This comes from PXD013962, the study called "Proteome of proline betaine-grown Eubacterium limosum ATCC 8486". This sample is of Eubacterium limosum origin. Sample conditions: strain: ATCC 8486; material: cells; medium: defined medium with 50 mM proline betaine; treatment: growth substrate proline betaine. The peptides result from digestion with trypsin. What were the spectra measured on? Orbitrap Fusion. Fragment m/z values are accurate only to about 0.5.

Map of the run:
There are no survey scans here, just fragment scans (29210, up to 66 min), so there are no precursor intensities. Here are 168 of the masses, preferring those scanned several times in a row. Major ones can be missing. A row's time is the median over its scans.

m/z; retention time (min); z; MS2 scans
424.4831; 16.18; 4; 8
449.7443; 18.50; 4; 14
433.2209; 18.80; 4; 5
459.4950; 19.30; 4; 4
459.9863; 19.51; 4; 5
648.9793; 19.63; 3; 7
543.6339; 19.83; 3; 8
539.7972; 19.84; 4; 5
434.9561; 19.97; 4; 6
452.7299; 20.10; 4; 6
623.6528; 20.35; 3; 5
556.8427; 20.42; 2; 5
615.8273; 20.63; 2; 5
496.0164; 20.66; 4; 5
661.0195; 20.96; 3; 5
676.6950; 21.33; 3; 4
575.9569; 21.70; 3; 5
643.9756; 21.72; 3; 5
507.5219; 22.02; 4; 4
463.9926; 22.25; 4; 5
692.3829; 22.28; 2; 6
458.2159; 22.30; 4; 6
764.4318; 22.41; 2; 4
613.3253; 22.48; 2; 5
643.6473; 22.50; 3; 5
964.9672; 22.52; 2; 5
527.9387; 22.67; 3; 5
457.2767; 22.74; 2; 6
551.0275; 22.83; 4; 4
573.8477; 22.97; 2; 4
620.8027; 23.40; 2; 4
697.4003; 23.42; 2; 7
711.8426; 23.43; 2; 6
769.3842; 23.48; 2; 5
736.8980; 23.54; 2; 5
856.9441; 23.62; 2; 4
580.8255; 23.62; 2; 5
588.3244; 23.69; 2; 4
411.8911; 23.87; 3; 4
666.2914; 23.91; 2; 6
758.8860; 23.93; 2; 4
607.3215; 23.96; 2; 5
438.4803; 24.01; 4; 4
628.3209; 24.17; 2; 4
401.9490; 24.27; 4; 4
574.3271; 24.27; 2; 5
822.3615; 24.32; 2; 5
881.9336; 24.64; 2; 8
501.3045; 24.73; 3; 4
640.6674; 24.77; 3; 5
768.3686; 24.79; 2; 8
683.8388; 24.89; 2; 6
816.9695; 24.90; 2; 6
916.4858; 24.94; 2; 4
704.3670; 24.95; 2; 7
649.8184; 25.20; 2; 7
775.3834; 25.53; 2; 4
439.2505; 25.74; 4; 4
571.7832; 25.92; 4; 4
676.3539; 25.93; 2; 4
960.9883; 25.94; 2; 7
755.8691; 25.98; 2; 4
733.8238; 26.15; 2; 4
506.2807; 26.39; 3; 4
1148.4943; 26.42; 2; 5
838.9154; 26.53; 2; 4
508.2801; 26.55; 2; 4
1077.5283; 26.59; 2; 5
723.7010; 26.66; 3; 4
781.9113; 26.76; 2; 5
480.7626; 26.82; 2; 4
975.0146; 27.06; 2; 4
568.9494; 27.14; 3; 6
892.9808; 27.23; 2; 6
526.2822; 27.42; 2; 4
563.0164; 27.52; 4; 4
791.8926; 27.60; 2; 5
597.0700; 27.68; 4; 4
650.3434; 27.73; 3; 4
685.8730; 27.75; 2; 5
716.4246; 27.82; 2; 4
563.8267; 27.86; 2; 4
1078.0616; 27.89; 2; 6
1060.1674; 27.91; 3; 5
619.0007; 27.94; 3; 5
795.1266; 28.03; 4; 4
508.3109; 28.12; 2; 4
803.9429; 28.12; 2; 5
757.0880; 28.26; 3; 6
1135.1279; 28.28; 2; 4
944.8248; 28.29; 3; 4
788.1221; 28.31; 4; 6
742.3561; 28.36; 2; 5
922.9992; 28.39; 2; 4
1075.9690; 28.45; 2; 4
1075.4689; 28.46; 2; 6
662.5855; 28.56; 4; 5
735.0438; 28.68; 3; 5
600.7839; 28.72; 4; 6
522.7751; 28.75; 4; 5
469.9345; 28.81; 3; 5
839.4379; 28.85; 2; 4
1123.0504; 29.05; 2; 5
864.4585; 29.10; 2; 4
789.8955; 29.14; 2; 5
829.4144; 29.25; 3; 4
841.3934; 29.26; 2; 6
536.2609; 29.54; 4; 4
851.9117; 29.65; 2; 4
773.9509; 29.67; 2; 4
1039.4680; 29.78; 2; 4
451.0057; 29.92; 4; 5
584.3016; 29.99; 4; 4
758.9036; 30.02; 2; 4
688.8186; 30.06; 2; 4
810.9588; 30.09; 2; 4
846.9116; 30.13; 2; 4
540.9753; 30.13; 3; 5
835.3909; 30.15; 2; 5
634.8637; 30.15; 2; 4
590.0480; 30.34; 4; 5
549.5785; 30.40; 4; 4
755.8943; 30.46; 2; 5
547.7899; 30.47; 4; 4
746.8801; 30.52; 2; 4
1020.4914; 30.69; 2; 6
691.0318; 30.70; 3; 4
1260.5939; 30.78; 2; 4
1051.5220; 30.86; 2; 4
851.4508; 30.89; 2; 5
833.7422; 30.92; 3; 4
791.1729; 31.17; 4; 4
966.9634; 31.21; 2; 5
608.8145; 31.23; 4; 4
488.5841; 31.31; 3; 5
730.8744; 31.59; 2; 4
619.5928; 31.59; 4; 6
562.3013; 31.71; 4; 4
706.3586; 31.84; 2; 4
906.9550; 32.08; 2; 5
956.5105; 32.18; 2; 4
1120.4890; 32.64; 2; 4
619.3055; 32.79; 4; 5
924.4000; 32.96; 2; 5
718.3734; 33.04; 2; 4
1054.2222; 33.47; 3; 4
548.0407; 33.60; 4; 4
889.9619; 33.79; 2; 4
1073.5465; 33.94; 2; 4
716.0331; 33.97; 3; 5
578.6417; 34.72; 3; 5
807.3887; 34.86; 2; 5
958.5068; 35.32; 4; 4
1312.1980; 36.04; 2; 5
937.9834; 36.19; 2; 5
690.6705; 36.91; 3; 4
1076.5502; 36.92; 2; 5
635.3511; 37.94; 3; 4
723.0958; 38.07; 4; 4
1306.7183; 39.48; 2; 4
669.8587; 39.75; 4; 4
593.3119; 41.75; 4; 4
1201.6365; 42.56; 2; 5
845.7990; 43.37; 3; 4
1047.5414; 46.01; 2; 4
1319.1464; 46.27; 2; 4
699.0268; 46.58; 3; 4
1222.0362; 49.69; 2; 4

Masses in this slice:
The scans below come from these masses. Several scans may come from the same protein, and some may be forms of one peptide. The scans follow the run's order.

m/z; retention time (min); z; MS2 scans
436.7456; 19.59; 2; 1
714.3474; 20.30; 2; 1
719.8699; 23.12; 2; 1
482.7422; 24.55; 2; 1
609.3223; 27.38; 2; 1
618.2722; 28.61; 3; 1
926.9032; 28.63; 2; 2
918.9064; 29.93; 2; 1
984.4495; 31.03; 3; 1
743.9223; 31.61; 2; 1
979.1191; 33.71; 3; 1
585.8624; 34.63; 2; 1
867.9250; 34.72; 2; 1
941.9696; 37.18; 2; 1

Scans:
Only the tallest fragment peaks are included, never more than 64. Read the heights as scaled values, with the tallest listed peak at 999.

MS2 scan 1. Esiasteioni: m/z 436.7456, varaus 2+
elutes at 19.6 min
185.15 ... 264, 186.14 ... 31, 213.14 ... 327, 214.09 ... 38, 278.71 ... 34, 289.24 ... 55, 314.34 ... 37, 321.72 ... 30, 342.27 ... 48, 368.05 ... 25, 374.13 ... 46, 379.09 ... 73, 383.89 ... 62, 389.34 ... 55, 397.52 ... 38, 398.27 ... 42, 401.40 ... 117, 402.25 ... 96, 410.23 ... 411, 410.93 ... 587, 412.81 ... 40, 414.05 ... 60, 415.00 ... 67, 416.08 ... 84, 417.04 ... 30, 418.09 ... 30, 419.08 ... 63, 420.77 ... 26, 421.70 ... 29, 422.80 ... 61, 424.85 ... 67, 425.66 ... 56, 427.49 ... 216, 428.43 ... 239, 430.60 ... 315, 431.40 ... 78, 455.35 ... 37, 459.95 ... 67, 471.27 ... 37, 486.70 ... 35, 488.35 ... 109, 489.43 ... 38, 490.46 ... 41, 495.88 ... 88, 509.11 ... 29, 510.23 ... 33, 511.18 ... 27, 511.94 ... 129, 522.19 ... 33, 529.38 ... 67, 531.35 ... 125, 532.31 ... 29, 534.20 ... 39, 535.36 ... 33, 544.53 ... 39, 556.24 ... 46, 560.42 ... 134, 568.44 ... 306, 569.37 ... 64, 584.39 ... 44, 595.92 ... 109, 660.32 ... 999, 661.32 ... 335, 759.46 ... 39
Peak annotations: 185.15 is a2 | 213.14 is b2 | 289.24 is y2 | 342.27 is b3 | 427.49 is parent-H2O++ | 471.27 is b4 | 531.35 is y4 | 532.31 is y4 isotope | 584.39 is b5 | 660.32 is y5 | 661.32 is y5 isotope | 759.46 is y6
First choice: IVEELNR 0.99
Source protein: ATP-dependent protease ATP-binding subunit HslU (B2M23_19130, A0AAC9QXB7)

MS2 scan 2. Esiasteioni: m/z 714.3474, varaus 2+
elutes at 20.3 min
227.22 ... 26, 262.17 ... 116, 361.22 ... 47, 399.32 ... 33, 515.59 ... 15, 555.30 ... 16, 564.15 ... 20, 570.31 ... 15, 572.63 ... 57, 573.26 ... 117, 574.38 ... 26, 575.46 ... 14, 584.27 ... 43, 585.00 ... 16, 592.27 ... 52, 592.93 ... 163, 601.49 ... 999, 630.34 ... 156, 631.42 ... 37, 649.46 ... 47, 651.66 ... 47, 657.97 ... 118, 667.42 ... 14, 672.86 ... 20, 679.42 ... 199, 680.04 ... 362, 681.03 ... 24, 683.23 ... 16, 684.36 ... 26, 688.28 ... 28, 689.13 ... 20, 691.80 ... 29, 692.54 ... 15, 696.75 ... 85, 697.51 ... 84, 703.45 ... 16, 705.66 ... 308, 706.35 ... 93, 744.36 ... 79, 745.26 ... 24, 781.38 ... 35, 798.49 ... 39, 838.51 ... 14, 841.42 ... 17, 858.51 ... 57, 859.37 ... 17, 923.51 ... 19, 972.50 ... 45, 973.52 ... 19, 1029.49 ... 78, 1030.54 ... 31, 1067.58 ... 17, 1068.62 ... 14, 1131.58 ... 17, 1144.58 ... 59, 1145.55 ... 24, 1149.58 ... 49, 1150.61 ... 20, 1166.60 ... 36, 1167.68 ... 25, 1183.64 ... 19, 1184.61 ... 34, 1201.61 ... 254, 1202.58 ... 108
Peak annotations: 227.22 is b2 | 262.17 is y2 | 361.22 is y3 | 399.32 is b4 | 570.31 is b6 | 573.26 is y5 | 574.38 is y5 isotope | 592.27 is y12-H2O++ | 601.49 is y12++ | 630.34 is y6 | 631.42 is y6 isotope | 657.97 is y13++ | 684.36 is b7 | 705.66 is parent-H2O++ | 744.36 is y7 | 745.26 is y7 isotope | 781.38 is b8-NH3 | 798.49 is b8 | 858.51 is y8 | 859.37 is y8 isotope | 972.50 is y9 | 973.52 is y9 isotope | 1029.49 is y10 | 1030.54 is y10 isotope | 1144.58 is y11 | 1145.55 is y11 isotope | 1149.58 is b12-NH3 | 1150.61 is b12-NH3 isotope | 1166.60 is b12 | 1167.68 is b12 isotope | 1184.61 is y12-NH3 | 1201.61 is y12 | 1202.58 is y12 isotope
First choice: IIGN(deam)GNNNGPDVSR 0.98
Source protein: ATP-dependent protease ATP-binding subunit HslU (B2M23_19130, A0AAC9QXB7)

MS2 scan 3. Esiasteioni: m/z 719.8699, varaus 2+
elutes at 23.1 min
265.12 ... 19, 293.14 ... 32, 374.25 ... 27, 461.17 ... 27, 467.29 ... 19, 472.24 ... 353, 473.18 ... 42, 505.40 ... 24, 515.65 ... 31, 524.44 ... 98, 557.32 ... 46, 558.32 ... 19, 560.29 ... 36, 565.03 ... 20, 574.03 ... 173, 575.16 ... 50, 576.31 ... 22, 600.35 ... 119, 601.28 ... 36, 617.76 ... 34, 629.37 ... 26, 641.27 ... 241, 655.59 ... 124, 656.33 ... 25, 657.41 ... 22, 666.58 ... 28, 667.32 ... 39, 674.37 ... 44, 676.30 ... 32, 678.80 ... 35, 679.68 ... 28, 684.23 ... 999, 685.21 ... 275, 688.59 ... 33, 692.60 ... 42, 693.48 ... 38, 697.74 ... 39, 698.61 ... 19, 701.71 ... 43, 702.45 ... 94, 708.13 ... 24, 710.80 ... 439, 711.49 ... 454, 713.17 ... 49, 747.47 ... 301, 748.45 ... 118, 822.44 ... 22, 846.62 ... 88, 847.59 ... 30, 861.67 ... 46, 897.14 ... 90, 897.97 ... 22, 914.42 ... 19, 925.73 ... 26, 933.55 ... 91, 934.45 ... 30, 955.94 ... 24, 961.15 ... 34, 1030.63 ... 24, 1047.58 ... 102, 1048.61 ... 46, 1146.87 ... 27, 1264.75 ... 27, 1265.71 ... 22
Peak annotations: 265.12 is a2 | 293.14 is b2 | 472.24 is y4 | 473.18 is y4 isotope | 524.44 is y9++ | 574.03 is y10++ | 600.35 is y5 | 601.28 is y5 isotope | 655.59 is y11++ | 674.37 is b6-H2O | 710.80 is parent-H2O++ | 747.47 is y6 | 748.45 is y6 isotope | 822.44 is b7-NH3 | 846.62 is y7 | 847.59 is y7 isotope | 933.55 is y8 | 934.45 is y8 isotope | 1030.63 is y9-NH3 | 1047.58 is y9 | 1048.61 is y9 isotope | 1264.75 is b11 | 1265.71 is b11 isotope
First choice: EYVNSVFKPAER 0.99
Source protein: ATP-dependent protease ATP-binding subunit HslU (B2M23_19130, A0AAC9QXB7)

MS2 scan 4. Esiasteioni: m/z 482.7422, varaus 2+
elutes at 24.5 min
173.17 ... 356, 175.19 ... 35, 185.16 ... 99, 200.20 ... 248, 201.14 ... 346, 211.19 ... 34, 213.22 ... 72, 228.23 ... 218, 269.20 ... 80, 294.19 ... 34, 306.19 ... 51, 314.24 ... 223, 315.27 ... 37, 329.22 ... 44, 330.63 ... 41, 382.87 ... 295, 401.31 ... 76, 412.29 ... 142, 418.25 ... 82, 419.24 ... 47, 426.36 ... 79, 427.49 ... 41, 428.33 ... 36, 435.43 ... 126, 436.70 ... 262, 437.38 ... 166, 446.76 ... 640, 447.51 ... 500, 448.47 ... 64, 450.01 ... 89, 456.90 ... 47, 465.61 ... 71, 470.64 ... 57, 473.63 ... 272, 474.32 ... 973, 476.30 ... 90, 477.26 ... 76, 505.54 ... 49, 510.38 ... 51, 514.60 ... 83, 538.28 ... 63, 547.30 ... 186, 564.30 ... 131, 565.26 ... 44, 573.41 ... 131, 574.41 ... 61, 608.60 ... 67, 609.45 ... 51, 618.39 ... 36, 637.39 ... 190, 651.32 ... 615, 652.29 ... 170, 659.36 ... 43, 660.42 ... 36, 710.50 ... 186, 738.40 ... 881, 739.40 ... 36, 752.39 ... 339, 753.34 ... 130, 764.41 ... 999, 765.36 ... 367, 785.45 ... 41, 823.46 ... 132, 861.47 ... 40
Peak annotations: 173.17 is a2 | 175.19 is y1 | 201.14 is b2 | 306.19 is y2 | 314.24 is b3 | 382.87 is y6++ | 401.31 is b4 | 418.25 is y3-NH3 | 435.43 is y3 | 473.63 is parent-H2O++ | 547.30 is y4-NH3 | 564.30 is y4 | 565.26 is y4 isotope | 651.32 is y5 | 652.29 is y5 isotope | 659.36 is b6 | 764.41 is y6 | 765.36 is y6 isotope
First choice: SLLSEEMR 0.99
Source protein: ATP-dependent protease ATP-binding subunit HslU (B2M23_19130, A0AAC9QXB7)

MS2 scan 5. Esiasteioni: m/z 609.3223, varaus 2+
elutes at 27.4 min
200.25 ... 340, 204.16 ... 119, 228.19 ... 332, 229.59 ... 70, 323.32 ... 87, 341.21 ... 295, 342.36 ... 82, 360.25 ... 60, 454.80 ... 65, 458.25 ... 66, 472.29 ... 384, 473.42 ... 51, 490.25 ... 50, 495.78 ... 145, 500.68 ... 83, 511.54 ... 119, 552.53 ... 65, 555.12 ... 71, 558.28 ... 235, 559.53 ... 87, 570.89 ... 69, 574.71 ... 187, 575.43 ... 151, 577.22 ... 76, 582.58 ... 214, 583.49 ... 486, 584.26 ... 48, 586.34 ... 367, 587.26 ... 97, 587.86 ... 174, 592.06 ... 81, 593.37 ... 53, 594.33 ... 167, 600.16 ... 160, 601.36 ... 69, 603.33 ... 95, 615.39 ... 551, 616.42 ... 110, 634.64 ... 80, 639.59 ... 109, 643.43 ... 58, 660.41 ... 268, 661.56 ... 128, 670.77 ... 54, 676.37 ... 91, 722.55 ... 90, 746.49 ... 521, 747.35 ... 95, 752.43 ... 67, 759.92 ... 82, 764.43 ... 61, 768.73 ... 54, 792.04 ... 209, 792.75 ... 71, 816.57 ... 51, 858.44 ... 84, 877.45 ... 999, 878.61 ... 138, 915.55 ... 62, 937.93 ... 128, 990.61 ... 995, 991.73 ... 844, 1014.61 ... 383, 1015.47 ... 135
Peak annotations: 200.25 is a2 | 204.16 is y2 | 228.19 is b2 | 323.32 is b3-H2O | 341.21 is b3 | 360.25 is y4 | 472.29 is b4 | 473.42 is b4 isotope | 495.78 is y10++ | 552.53 is y11++ | 558.28 is y6 | 575.43 is a5 | 586.34 is b5-NH3 | 587.26 is b5-NH3 isotope | 603.33 is b5 | 615.39 is y7 | 616.42 is y7 isotope | 643.43 is b6-NH3 | 660.41 is b6 | 661.56 is b6 isotope | 746.49 is y8 | 747.35 is y8 isotope | 858.44 is b8 | 877.45 is y9 | 878.61 is y9 isotope | 915.55 is b9 | 990.61 is y10 | 1014.61 is b10 | 1015.47 is b10 isotope
First choice: NIIMMGPTGVGK 0.99
Source protein: ATP-dependent protease ATP-binding subunit HslU (B2M23_19130, A0AAC9QXB7)

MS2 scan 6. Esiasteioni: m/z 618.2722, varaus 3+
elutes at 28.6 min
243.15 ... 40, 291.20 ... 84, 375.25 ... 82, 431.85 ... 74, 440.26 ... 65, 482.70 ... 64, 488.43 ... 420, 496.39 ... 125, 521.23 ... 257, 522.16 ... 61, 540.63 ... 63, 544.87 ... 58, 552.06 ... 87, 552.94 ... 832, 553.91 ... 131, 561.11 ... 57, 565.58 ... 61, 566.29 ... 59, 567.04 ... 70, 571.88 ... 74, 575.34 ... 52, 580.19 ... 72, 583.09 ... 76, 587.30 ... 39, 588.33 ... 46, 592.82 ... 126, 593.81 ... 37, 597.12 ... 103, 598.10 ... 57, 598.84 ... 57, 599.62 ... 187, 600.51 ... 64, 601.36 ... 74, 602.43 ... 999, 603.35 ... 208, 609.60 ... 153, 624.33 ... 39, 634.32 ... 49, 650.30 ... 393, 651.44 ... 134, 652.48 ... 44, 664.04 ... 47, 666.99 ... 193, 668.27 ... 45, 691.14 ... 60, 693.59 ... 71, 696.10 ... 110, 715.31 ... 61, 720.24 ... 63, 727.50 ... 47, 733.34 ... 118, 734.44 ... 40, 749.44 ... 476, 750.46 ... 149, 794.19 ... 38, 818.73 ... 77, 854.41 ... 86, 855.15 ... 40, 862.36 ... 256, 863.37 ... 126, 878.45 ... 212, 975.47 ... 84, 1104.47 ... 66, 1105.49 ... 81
Peak annotations: 291.20 is y3 | 375.25 is y7++ | 488.43 is b8++ | 496.39 is y9++ | 521.23 is y5 or b4 | 552.94 is b9++ | 602.43 is b10++ | 650.30 is y6 | 651.44 is y6 isotope | 666.99 is y12++ or b11++ | 733.34 is b6 | 734.44 is b6 isotope | 749.44 is y7 | 750.46 is y7 isotope | 862.36 is b7 | 863.37 is b7 isotope | 878.45 is y8 | 975.47 is b8 | 1104.47 is b9
First choice: M(ox)EDEVIEIEVEDDGSK 0.90
Source protein: ATP-dependent protease ATP-binding subunit HslU (B2M23_19130, A0AAC9QXB7)

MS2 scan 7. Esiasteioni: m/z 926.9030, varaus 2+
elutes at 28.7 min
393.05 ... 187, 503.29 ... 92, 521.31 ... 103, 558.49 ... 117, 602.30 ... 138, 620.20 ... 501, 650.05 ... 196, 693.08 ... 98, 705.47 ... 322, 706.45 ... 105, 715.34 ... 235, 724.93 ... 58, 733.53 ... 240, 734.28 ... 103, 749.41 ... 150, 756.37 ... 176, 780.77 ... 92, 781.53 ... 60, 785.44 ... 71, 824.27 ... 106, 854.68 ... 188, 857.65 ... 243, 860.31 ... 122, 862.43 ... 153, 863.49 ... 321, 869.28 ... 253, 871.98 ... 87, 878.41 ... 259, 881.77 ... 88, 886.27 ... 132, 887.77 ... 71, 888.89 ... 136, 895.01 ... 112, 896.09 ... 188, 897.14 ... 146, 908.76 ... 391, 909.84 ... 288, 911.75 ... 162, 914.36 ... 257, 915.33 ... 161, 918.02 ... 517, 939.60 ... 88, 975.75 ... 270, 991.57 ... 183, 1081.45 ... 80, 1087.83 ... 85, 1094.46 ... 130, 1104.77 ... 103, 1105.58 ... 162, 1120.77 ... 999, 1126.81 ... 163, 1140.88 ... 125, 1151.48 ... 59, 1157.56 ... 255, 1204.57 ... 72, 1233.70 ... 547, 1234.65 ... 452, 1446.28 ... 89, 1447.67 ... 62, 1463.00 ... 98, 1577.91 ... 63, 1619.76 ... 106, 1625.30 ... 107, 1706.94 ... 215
Same neutral mass as scan 6, at another charge and at about the same time. Recurring here: that scan's b6, b7, b8, b9, y7 and y8.
Peak annotations: 503.29 is b4-H2O or y5-H2O | 521.31 is y5 or b4 | 602.30 is b5-H2O | 620.20 is b5 | 705.47 is a6 | 715.34 is b6-H2O | 733.53 is b6 | 749.41 is y7 | 862.43 is b7 | 878.41 is y8 | 918.02 is parent-H2O++ | 975.75 is b8 | 991.57 is y9 | 1104.77 is b9 | 1120.77 is y10 | 1233.70 is y11 | 1234.65 is y11 isotope | 1447.67 is b12 | 1619.76 is b14 | 1706.94 is b15
First choice: M(ox)EDEVIEIEVEDDGSK 0.99
Source protein: ATP-dependent protease ATP-binding subunit HslU (B2M23_19130, A0AAC9QXB7)

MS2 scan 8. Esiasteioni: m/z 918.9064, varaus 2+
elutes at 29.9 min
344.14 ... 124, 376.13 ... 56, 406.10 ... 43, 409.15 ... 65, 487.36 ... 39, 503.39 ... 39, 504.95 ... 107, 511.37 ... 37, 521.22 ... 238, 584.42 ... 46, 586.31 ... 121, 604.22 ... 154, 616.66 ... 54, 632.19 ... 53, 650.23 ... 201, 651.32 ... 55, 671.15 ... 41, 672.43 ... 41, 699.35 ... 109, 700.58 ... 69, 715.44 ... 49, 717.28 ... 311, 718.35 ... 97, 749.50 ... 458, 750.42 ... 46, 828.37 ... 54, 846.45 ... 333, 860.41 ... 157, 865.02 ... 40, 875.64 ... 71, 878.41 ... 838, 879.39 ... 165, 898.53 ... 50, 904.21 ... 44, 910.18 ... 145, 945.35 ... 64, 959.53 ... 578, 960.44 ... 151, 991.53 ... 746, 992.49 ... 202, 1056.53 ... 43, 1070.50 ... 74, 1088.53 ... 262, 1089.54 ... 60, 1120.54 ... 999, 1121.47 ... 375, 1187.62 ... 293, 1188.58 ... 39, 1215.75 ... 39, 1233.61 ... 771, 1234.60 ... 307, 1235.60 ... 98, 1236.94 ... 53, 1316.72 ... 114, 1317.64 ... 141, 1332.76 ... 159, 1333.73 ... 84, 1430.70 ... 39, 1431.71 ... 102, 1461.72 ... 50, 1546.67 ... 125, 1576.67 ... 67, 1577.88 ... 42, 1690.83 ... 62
Relative to scan 7, the neutral mass is about 15.99 Da lighter. Shared peaks include that scan's y7, y8, y9, y10 and y11. Moved by the same mass: that scan's b5 to 604.22, b6 to 717.28, b7 to 846.45, b8 to 959.53, b9 to 1088.53.
Peak annotations: 376.13 is b3 | 406.10 is y4 | 503.39 is y5-H2O | 521.22 is y5 | 586.31 is b5-H2O | 604.22 is b5 | 632.19 is y6-H2O | 650.23 is y6 | 651.32 is y6 isotope | 699.35 is b6-H2O | 717.28 is b6 | 718.35 is b6 isotope | 749.50 is y7 | 750.42 is y7 isotope | 828.37 is b7-H2O | 846.45 is b7 | 860.41 is y8-H2O | 878.41 is y8 | 879.39 is y8 isotope | 910.18 is parent-H2O++ | 959.53 is b8 | 960.44 is b8 isotope | 991.53 is y9 | 992.49 is y9 isotope | 1070.50 is b9-H2O | 1088.53 is b9 | 1089.54 is b9 isotope | 1120.54 is y10 | 1121.47 is y10 isotope | 1187.62 is b10 | 1188.58 is b10 isotope | 1215.75 is y11-H2O | 1233.61 is y11 | 1234.60 is y11 isotope | 1316.72 is b11 | 1332.76 is y12 | 1333.73 is y12 isotope | 1431.71 is b12 | 1461.72 is y13 | 1546.67 is b13 | 1576.67 is y14 | 1690.83 is b15
First choice: MEDEVIEIEVEDDGSK 0.99
Source protein: ATP-dependent protease ATP-binding subunit HslU (B2M23_19130, A0AAC9QXB7)

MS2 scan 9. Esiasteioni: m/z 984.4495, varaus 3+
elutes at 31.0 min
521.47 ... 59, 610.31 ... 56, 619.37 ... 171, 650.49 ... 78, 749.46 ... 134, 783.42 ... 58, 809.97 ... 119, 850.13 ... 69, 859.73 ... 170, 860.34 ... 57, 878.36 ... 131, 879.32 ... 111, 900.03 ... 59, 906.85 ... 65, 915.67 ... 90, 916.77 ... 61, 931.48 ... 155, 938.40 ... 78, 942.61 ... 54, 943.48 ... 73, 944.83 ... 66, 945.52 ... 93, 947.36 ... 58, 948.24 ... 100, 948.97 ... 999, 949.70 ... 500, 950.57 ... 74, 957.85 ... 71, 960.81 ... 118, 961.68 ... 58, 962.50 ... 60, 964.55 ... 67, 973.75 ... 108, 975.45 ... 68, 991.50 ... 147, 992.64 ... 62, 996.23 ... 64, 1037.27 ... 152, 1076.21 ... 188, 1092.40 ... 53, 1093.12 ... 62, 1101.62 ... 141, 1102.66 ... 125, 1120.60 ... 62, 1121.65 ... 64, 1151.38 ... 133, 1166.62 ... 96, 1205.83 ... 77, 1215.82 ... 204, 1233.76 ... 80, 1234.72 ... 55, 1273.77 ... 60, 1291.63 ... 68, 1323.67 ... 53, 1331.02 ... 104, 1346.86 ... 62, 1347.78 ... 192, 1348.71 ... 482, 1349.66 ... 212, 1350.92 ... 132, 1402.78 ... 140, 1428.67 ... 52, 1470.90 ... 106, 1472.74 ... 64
Peak annotations: 610.31 is b6-H2O | 650.49 is y6 | 749.46 is y7 | 809.97 is b15++ | 859.73 is b16++ | 860.34 is y8-H2O | 878.36 is y8 | 991.50 is y9 | 992.64 is y9 isotope | 1037.27 is b19++ | 1101.62 is b20++ | 1120.60 is y10 | 1151.38 is b21++ | 1215.82 is b22++ | 1233.76 is y11 | 1234.72 is y11 isotope | 1331.02 is b24++ | 1402.78 is b26++
First choice: EAIAQDLGDGKM(ox)EDEVIEIEVEDDGSK via the M+1 peak 0.90
Source protein: ATP-dependent protease ATP-binding subunit HslU (B2M23_19130, A0AAC9QXB7)

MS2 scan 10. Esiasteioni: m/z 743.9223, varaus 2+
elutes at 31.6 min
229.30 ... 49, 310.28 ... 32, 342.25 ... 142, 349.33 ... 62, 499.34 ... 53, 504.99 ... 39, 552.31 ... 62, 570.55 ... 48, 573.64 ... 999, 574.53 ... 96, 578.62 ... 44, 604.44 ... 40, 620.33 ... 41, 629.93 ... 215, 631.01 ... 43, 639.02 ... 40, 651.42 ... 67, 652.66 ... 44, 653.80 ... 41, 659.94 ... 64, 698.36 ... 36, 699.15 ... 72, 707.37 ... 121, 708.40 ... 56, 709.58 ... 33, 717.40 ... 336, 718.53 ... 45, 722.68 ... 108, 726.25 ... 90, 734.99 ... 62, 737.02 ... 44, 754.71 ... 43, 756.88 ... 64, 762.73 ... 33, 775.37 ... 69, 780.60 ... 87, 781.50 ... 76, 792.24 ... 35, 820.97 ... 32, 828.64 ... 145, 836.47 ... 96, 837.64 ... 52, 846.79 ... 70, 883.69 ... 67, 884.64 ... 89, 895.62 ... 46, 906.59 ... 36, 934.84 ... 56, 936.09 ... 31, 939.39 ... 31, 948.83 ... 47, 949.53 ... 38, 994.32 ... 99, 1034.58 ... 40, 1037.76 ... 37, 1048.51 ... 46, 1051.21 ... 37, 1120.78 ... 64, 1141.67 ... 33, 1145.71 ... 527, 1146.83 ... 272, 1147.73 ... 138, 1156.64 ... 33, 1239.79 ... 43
Peak annotations: 229.30 is b2 | 342.25 is b3 | 349.33 is y3 | 552.31 is b5 | 573.64 is y11++ | 629.93 is y12++ | 651.42 is b6 | 707.37 is y7 | 708.40 is y7 isotope | 734.99 is parent-H2O++ | 780.60 is b7 | 836.47 is y8 | 906.59 is b9-H2O | 1145.71 is y11 | 1146.83 is y11 isotope | 1239.79 is b12
First choice: DILPIVEGSTITTK 0.99
Source protein: ATP-dependent protease ATP-binding subunit HslU (B2M23_19130, A0AAC9QXB7)

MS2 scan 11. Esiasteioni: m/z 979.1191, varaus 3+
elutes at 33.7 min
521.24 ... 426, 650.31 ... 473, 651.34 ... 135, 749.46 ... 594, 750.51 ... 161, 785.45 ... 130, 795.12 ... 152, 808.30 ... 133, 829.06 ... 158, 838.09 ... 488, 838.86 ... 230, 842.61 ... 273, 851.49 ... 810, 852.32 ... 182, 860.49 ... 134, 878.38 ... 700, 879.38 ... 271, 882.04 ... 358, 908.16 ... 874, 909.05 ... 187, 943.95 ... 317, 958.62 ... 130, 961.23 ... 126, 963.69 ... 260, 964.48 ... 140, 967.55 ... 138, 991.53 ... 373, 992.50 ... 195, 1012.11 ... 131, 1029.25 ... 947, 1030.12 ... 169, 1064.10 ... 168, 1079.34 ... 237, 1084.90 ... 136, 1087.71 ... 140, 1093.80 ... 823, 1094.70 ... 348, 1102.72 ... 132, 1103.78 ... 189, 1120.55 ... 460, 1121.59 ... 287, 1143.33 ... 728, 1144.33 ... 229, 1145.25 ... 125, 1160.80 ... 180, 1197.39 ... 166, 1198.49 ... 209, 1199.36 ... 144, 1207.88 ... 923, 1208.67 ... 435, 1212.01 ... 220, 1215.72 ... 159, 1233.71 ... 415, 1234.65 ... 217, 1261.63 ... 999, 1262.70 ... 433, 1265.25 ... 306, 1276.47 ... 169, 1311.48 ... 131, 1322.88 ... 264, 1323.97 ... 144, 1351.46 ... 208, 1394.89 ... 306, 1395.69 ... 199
Peak annotations: 521.24 is y5 | 650.31 is y6 | 651.34 is y6 isotope | 749.46 is y7 | 750.51 is y7 isotope | 808.30 is y22+++ | 842.61 is b16-H2O++ | 851.49 is b16++ | 878.38 is y8 | 879.38 is y8 isotope | 908.16 is b17++ | 963.69 is b18-H2O++ | 991.53 is y9 | 992.50 is y9 isotope | 1029.25 is b19++ | 1093.80 is b20++ | 1120.55 is y10 | 1121.59 is y10 isotope | 1143.33 is b21++ | 1207.88 is b22++ | 1233.71 is y11 | 1234.65 is y11 isotope | 1265.25 is b23++ | 1311.48 is y24++ | 1322.88 is b24++ | 1351.46 is b25++ | 1394.89 is b26++
First choice: EAIAQDLGDGKMEDEVIEIEVEDDGSK via the M+1 peak 0.99
Source protein: ATP-dependent protease ATP-binding subunit HslU (B2M23_19130, A0AAC9QXB7)

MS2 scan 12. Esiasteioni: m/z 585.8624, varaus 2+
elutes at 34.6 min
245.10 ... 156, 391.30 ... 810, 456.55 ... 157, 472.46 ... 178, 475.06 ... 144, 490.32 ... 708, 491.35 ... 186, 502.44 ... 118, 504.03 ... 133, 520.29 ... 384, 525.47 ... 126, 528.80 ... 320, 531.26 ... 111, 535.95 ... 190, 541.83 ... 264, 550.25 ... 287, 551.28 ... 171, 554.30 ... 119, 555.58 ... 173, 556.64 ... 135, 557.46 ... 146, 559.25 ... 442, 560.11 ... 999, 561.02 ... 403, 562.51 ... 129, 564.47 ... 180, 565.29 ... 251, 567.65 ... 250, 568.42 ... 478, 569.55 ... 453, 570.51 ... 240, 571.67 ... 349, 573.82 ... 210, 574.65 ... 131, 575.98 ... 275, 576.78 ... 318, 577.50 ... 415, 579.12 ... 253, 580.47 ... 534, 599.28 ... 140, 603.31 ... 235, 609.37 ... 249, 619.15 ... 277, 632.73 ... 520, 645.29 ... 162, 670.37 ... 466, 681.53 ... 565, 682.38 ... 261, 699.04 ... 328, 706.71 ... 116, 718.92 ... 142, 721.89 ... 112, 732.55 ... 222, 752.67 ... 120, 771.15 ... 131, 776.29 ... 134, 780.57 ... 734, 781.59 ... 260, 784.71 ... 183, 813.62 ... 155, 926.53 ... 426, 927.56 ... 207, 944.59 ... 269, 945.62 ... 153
Peak annotations: 391.30 is y3 | 490.32 is y4 | 491.35 is y4 isotope | 568.42 is b5 | 576.78 is parent-H2O++ | 603.31 is y5 | 681.53 is b6 | 682.38 is b6 isotope | 780.57 is b7 | 781.59 is b7 isotope | 944.59 is y8 | 945.62 is y8 isotope
First choice: LILDILVPM(ox)K 0.90
Source protein: ATP-dependent protease ATP-binding subunit HslU (B2M23_19130, A0AAC9QXB7)

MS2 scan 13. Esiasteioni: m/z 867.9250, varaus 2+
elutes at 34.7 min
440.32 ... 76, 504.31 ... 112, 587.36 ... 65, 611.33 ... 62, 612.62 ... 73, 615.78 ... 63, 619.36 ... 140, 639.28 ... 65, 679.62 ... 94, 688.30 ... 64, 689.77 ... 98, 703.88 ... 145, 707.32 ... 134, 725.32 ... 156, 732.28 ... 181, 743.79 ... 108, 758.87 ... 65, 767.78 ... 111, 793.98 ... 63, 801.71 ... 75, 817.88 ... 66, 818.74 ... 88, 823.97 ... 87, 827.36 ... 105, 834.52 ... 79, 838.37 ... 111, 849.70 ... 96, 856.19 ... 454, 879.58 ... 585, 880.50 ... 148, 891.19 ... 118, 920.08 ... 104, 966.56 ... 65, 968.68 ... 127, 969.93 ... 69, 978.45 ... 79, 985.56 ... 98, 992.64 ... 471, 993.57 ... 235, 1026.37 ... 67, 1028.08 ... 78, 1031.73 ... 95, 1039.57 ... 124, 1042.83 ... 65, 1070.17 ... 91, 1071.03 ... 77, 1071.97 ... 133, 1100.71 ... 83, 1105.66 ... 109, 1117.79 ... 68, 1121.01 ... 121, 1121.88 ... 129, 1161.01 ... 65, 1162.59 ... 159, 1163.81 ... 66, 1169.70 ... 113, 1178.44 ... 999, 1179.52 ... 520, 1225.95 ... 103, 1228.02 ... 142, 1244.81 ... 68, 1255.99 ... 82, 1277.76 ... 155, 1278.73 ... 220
Peak annotations: 504.31 is y4 | 619.36 is y5 | 725.32 is b7-H2O | 732.28 is y6 | 838.37 is b8-H2O | 856.19 is b8 | 879.58 is y7 | 880.50 is y7 isotope | 985.56 is b9-H2O | 992.64 is y8 | 993.57 is y8 isotope | 1105.66 is y9 | 1162.59 is y10 | 1277.76 is y11
First choice: EAEQN(deam)GIIFIDEIDK 0.98
Source protein: ATP-dependent protease ATP-binding subunit HslU (B2M23_19130, A0AAC9QXB7)

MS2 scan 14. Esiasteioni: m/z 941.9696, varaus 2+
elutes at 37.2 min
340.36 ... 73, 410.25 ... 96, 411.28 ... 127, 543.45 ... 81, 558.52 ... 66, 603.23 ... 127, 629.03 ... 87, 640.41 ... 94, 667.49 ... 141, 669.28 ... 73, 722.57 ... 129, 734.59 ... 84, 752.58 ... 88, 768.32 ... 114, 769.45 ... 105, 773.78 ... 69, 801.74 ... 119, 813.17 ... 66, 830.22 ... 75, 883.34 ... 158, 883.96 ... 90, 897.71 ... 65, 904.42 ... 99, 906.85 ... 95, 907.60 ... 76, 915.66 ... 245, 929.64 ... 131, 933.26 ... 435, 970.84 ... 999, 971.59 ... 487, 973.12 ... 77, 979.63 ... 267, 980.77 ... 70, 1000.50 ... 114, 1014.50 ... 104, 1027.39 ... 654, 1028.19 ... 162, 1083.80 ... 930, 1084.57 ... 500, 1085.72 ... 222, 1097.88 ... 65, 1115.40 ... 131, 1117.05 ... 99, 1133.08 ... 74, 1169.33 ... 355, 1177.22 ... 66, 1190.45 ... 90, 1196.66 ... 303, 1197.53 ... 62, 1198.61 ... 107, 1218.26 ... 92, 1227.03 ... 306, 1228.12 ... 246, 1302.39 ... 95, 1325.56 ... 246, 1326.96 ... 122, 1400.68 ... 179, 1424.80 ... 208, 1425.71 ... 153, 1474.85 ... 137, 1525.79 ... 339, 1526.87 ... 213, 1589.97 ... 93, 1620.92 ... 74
Peak annotations: 340.36 is b3-H2O | 558.52 is b5 | 667.49 is y5 | 669.28 is b6-H2O | 768.32 is y6 | 897.71 is b8-H2O | 915.66 is b8 | 933.26 is parent-H2O++ | 1083.80 is y9 | 1097.88 is b10-H2O | 1196.66 is y10 | 1197.53 is y10 isotope | 1198.61 is b11-H2O | 1325.56 is y11 | 1424.80 is y12 | 1425.71 is y12 isotope | 1474.85 is b13 | 1525.79 is y13 | 1526.87 is y13 isotope | 1589.97 is b14 | 1620.92 is y14-H2O
First choice: FPITVELDSLTEEDFK 0.99
Source protein: ATP-dependent protease ATP-binding subunit HslU (B2M23_19130, A0AAC9QXB7)

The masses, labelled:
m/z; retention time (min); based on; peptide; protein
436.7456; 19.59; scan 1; IVEELNR; ATP-dependent protease ATP-binding subunit HslU (A0AAC9QXB7)
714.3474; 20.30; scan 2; IIGN(deam)GNNNGPDVSR; ATP-dependent protease ATP-binding subunit HslU (A0AAC9QXB7)
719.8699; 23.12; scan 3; EYVNSVFKPAER; ATP-dependent protease ATP-binding subunit HslU (A0AAC9QXB7)
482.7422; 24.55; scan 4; SLLSEEMR; ATP-dependent protease ATP-binding subunit HslU (A0AAC9QXB7)
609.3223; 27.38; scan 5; NIIMMGPTGVGK; ATP-dependent protease ATP-binding subunit HslU (A0AAC9QXB7)
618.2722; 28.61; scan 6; M(ox)EDEVIEIEVEDDGSK; ATP-dependent protease ATP-binding subunit HslU (A0AAC9QXB7)
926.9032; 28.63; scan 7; M(ox)EDEVIEIEVEDDGSK; ATP-dependent protease ATP-binding subunit HslU (A0AAC9QXB7)
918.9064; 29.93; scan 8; MEDEVIEIEVEDDGSK; ATP-dependent protease ATP-binding subunit HslU (A0AAC9QXB7)
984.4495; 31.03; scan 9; EAIAQDLGDGKM(ox)EDEVIEIEVEDDGSK via the M+1 peak; ATP-dependent protease ATP-binding subunit HslU (A0AAC9QXB7)
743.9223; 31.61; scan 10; DILPIVEGSTITTK; ATP-dependent protease ATP-binding subunit HslU (A0AAC9QXB7)
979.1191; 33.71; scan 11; EAIAQDLGDGKMEDEVIEIEVEDDGSK via the M+1 peak; ATP-dependent protease ATP-binding subunit HslU (A0AAC9QXB7)
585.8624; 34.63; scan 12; LILDILVPM(ox)K; ATP-dependent protease ATP-binding subunit HslU (A0AAC9QXB7)
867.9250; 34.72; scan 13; EAEQN(deam)GIIFIDEIDK; ATP-dependent protease ATP-binding subunit HslU (A0AAC9QXB7)
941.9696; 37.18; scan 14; FPITVELDSLTEEDFK; ATP-dependent protease ATP-binding subunit HslU (A0AAC9QXB7)

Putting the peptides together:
- Scans 1, 2, 3, 4, 5, 6, 7, 8, 9, 10, 11, 12, 13 and 14: 11 peptides of ATP-dependent protease ATP-binding subunit HslU (B2M23_19130, A0AAC9QXB7). These scans cover residues 11-17, 40-47, 54-65, 132-141, 187-213, 276-304, 310-323, 356-371 and 453-464 of its 473 residues.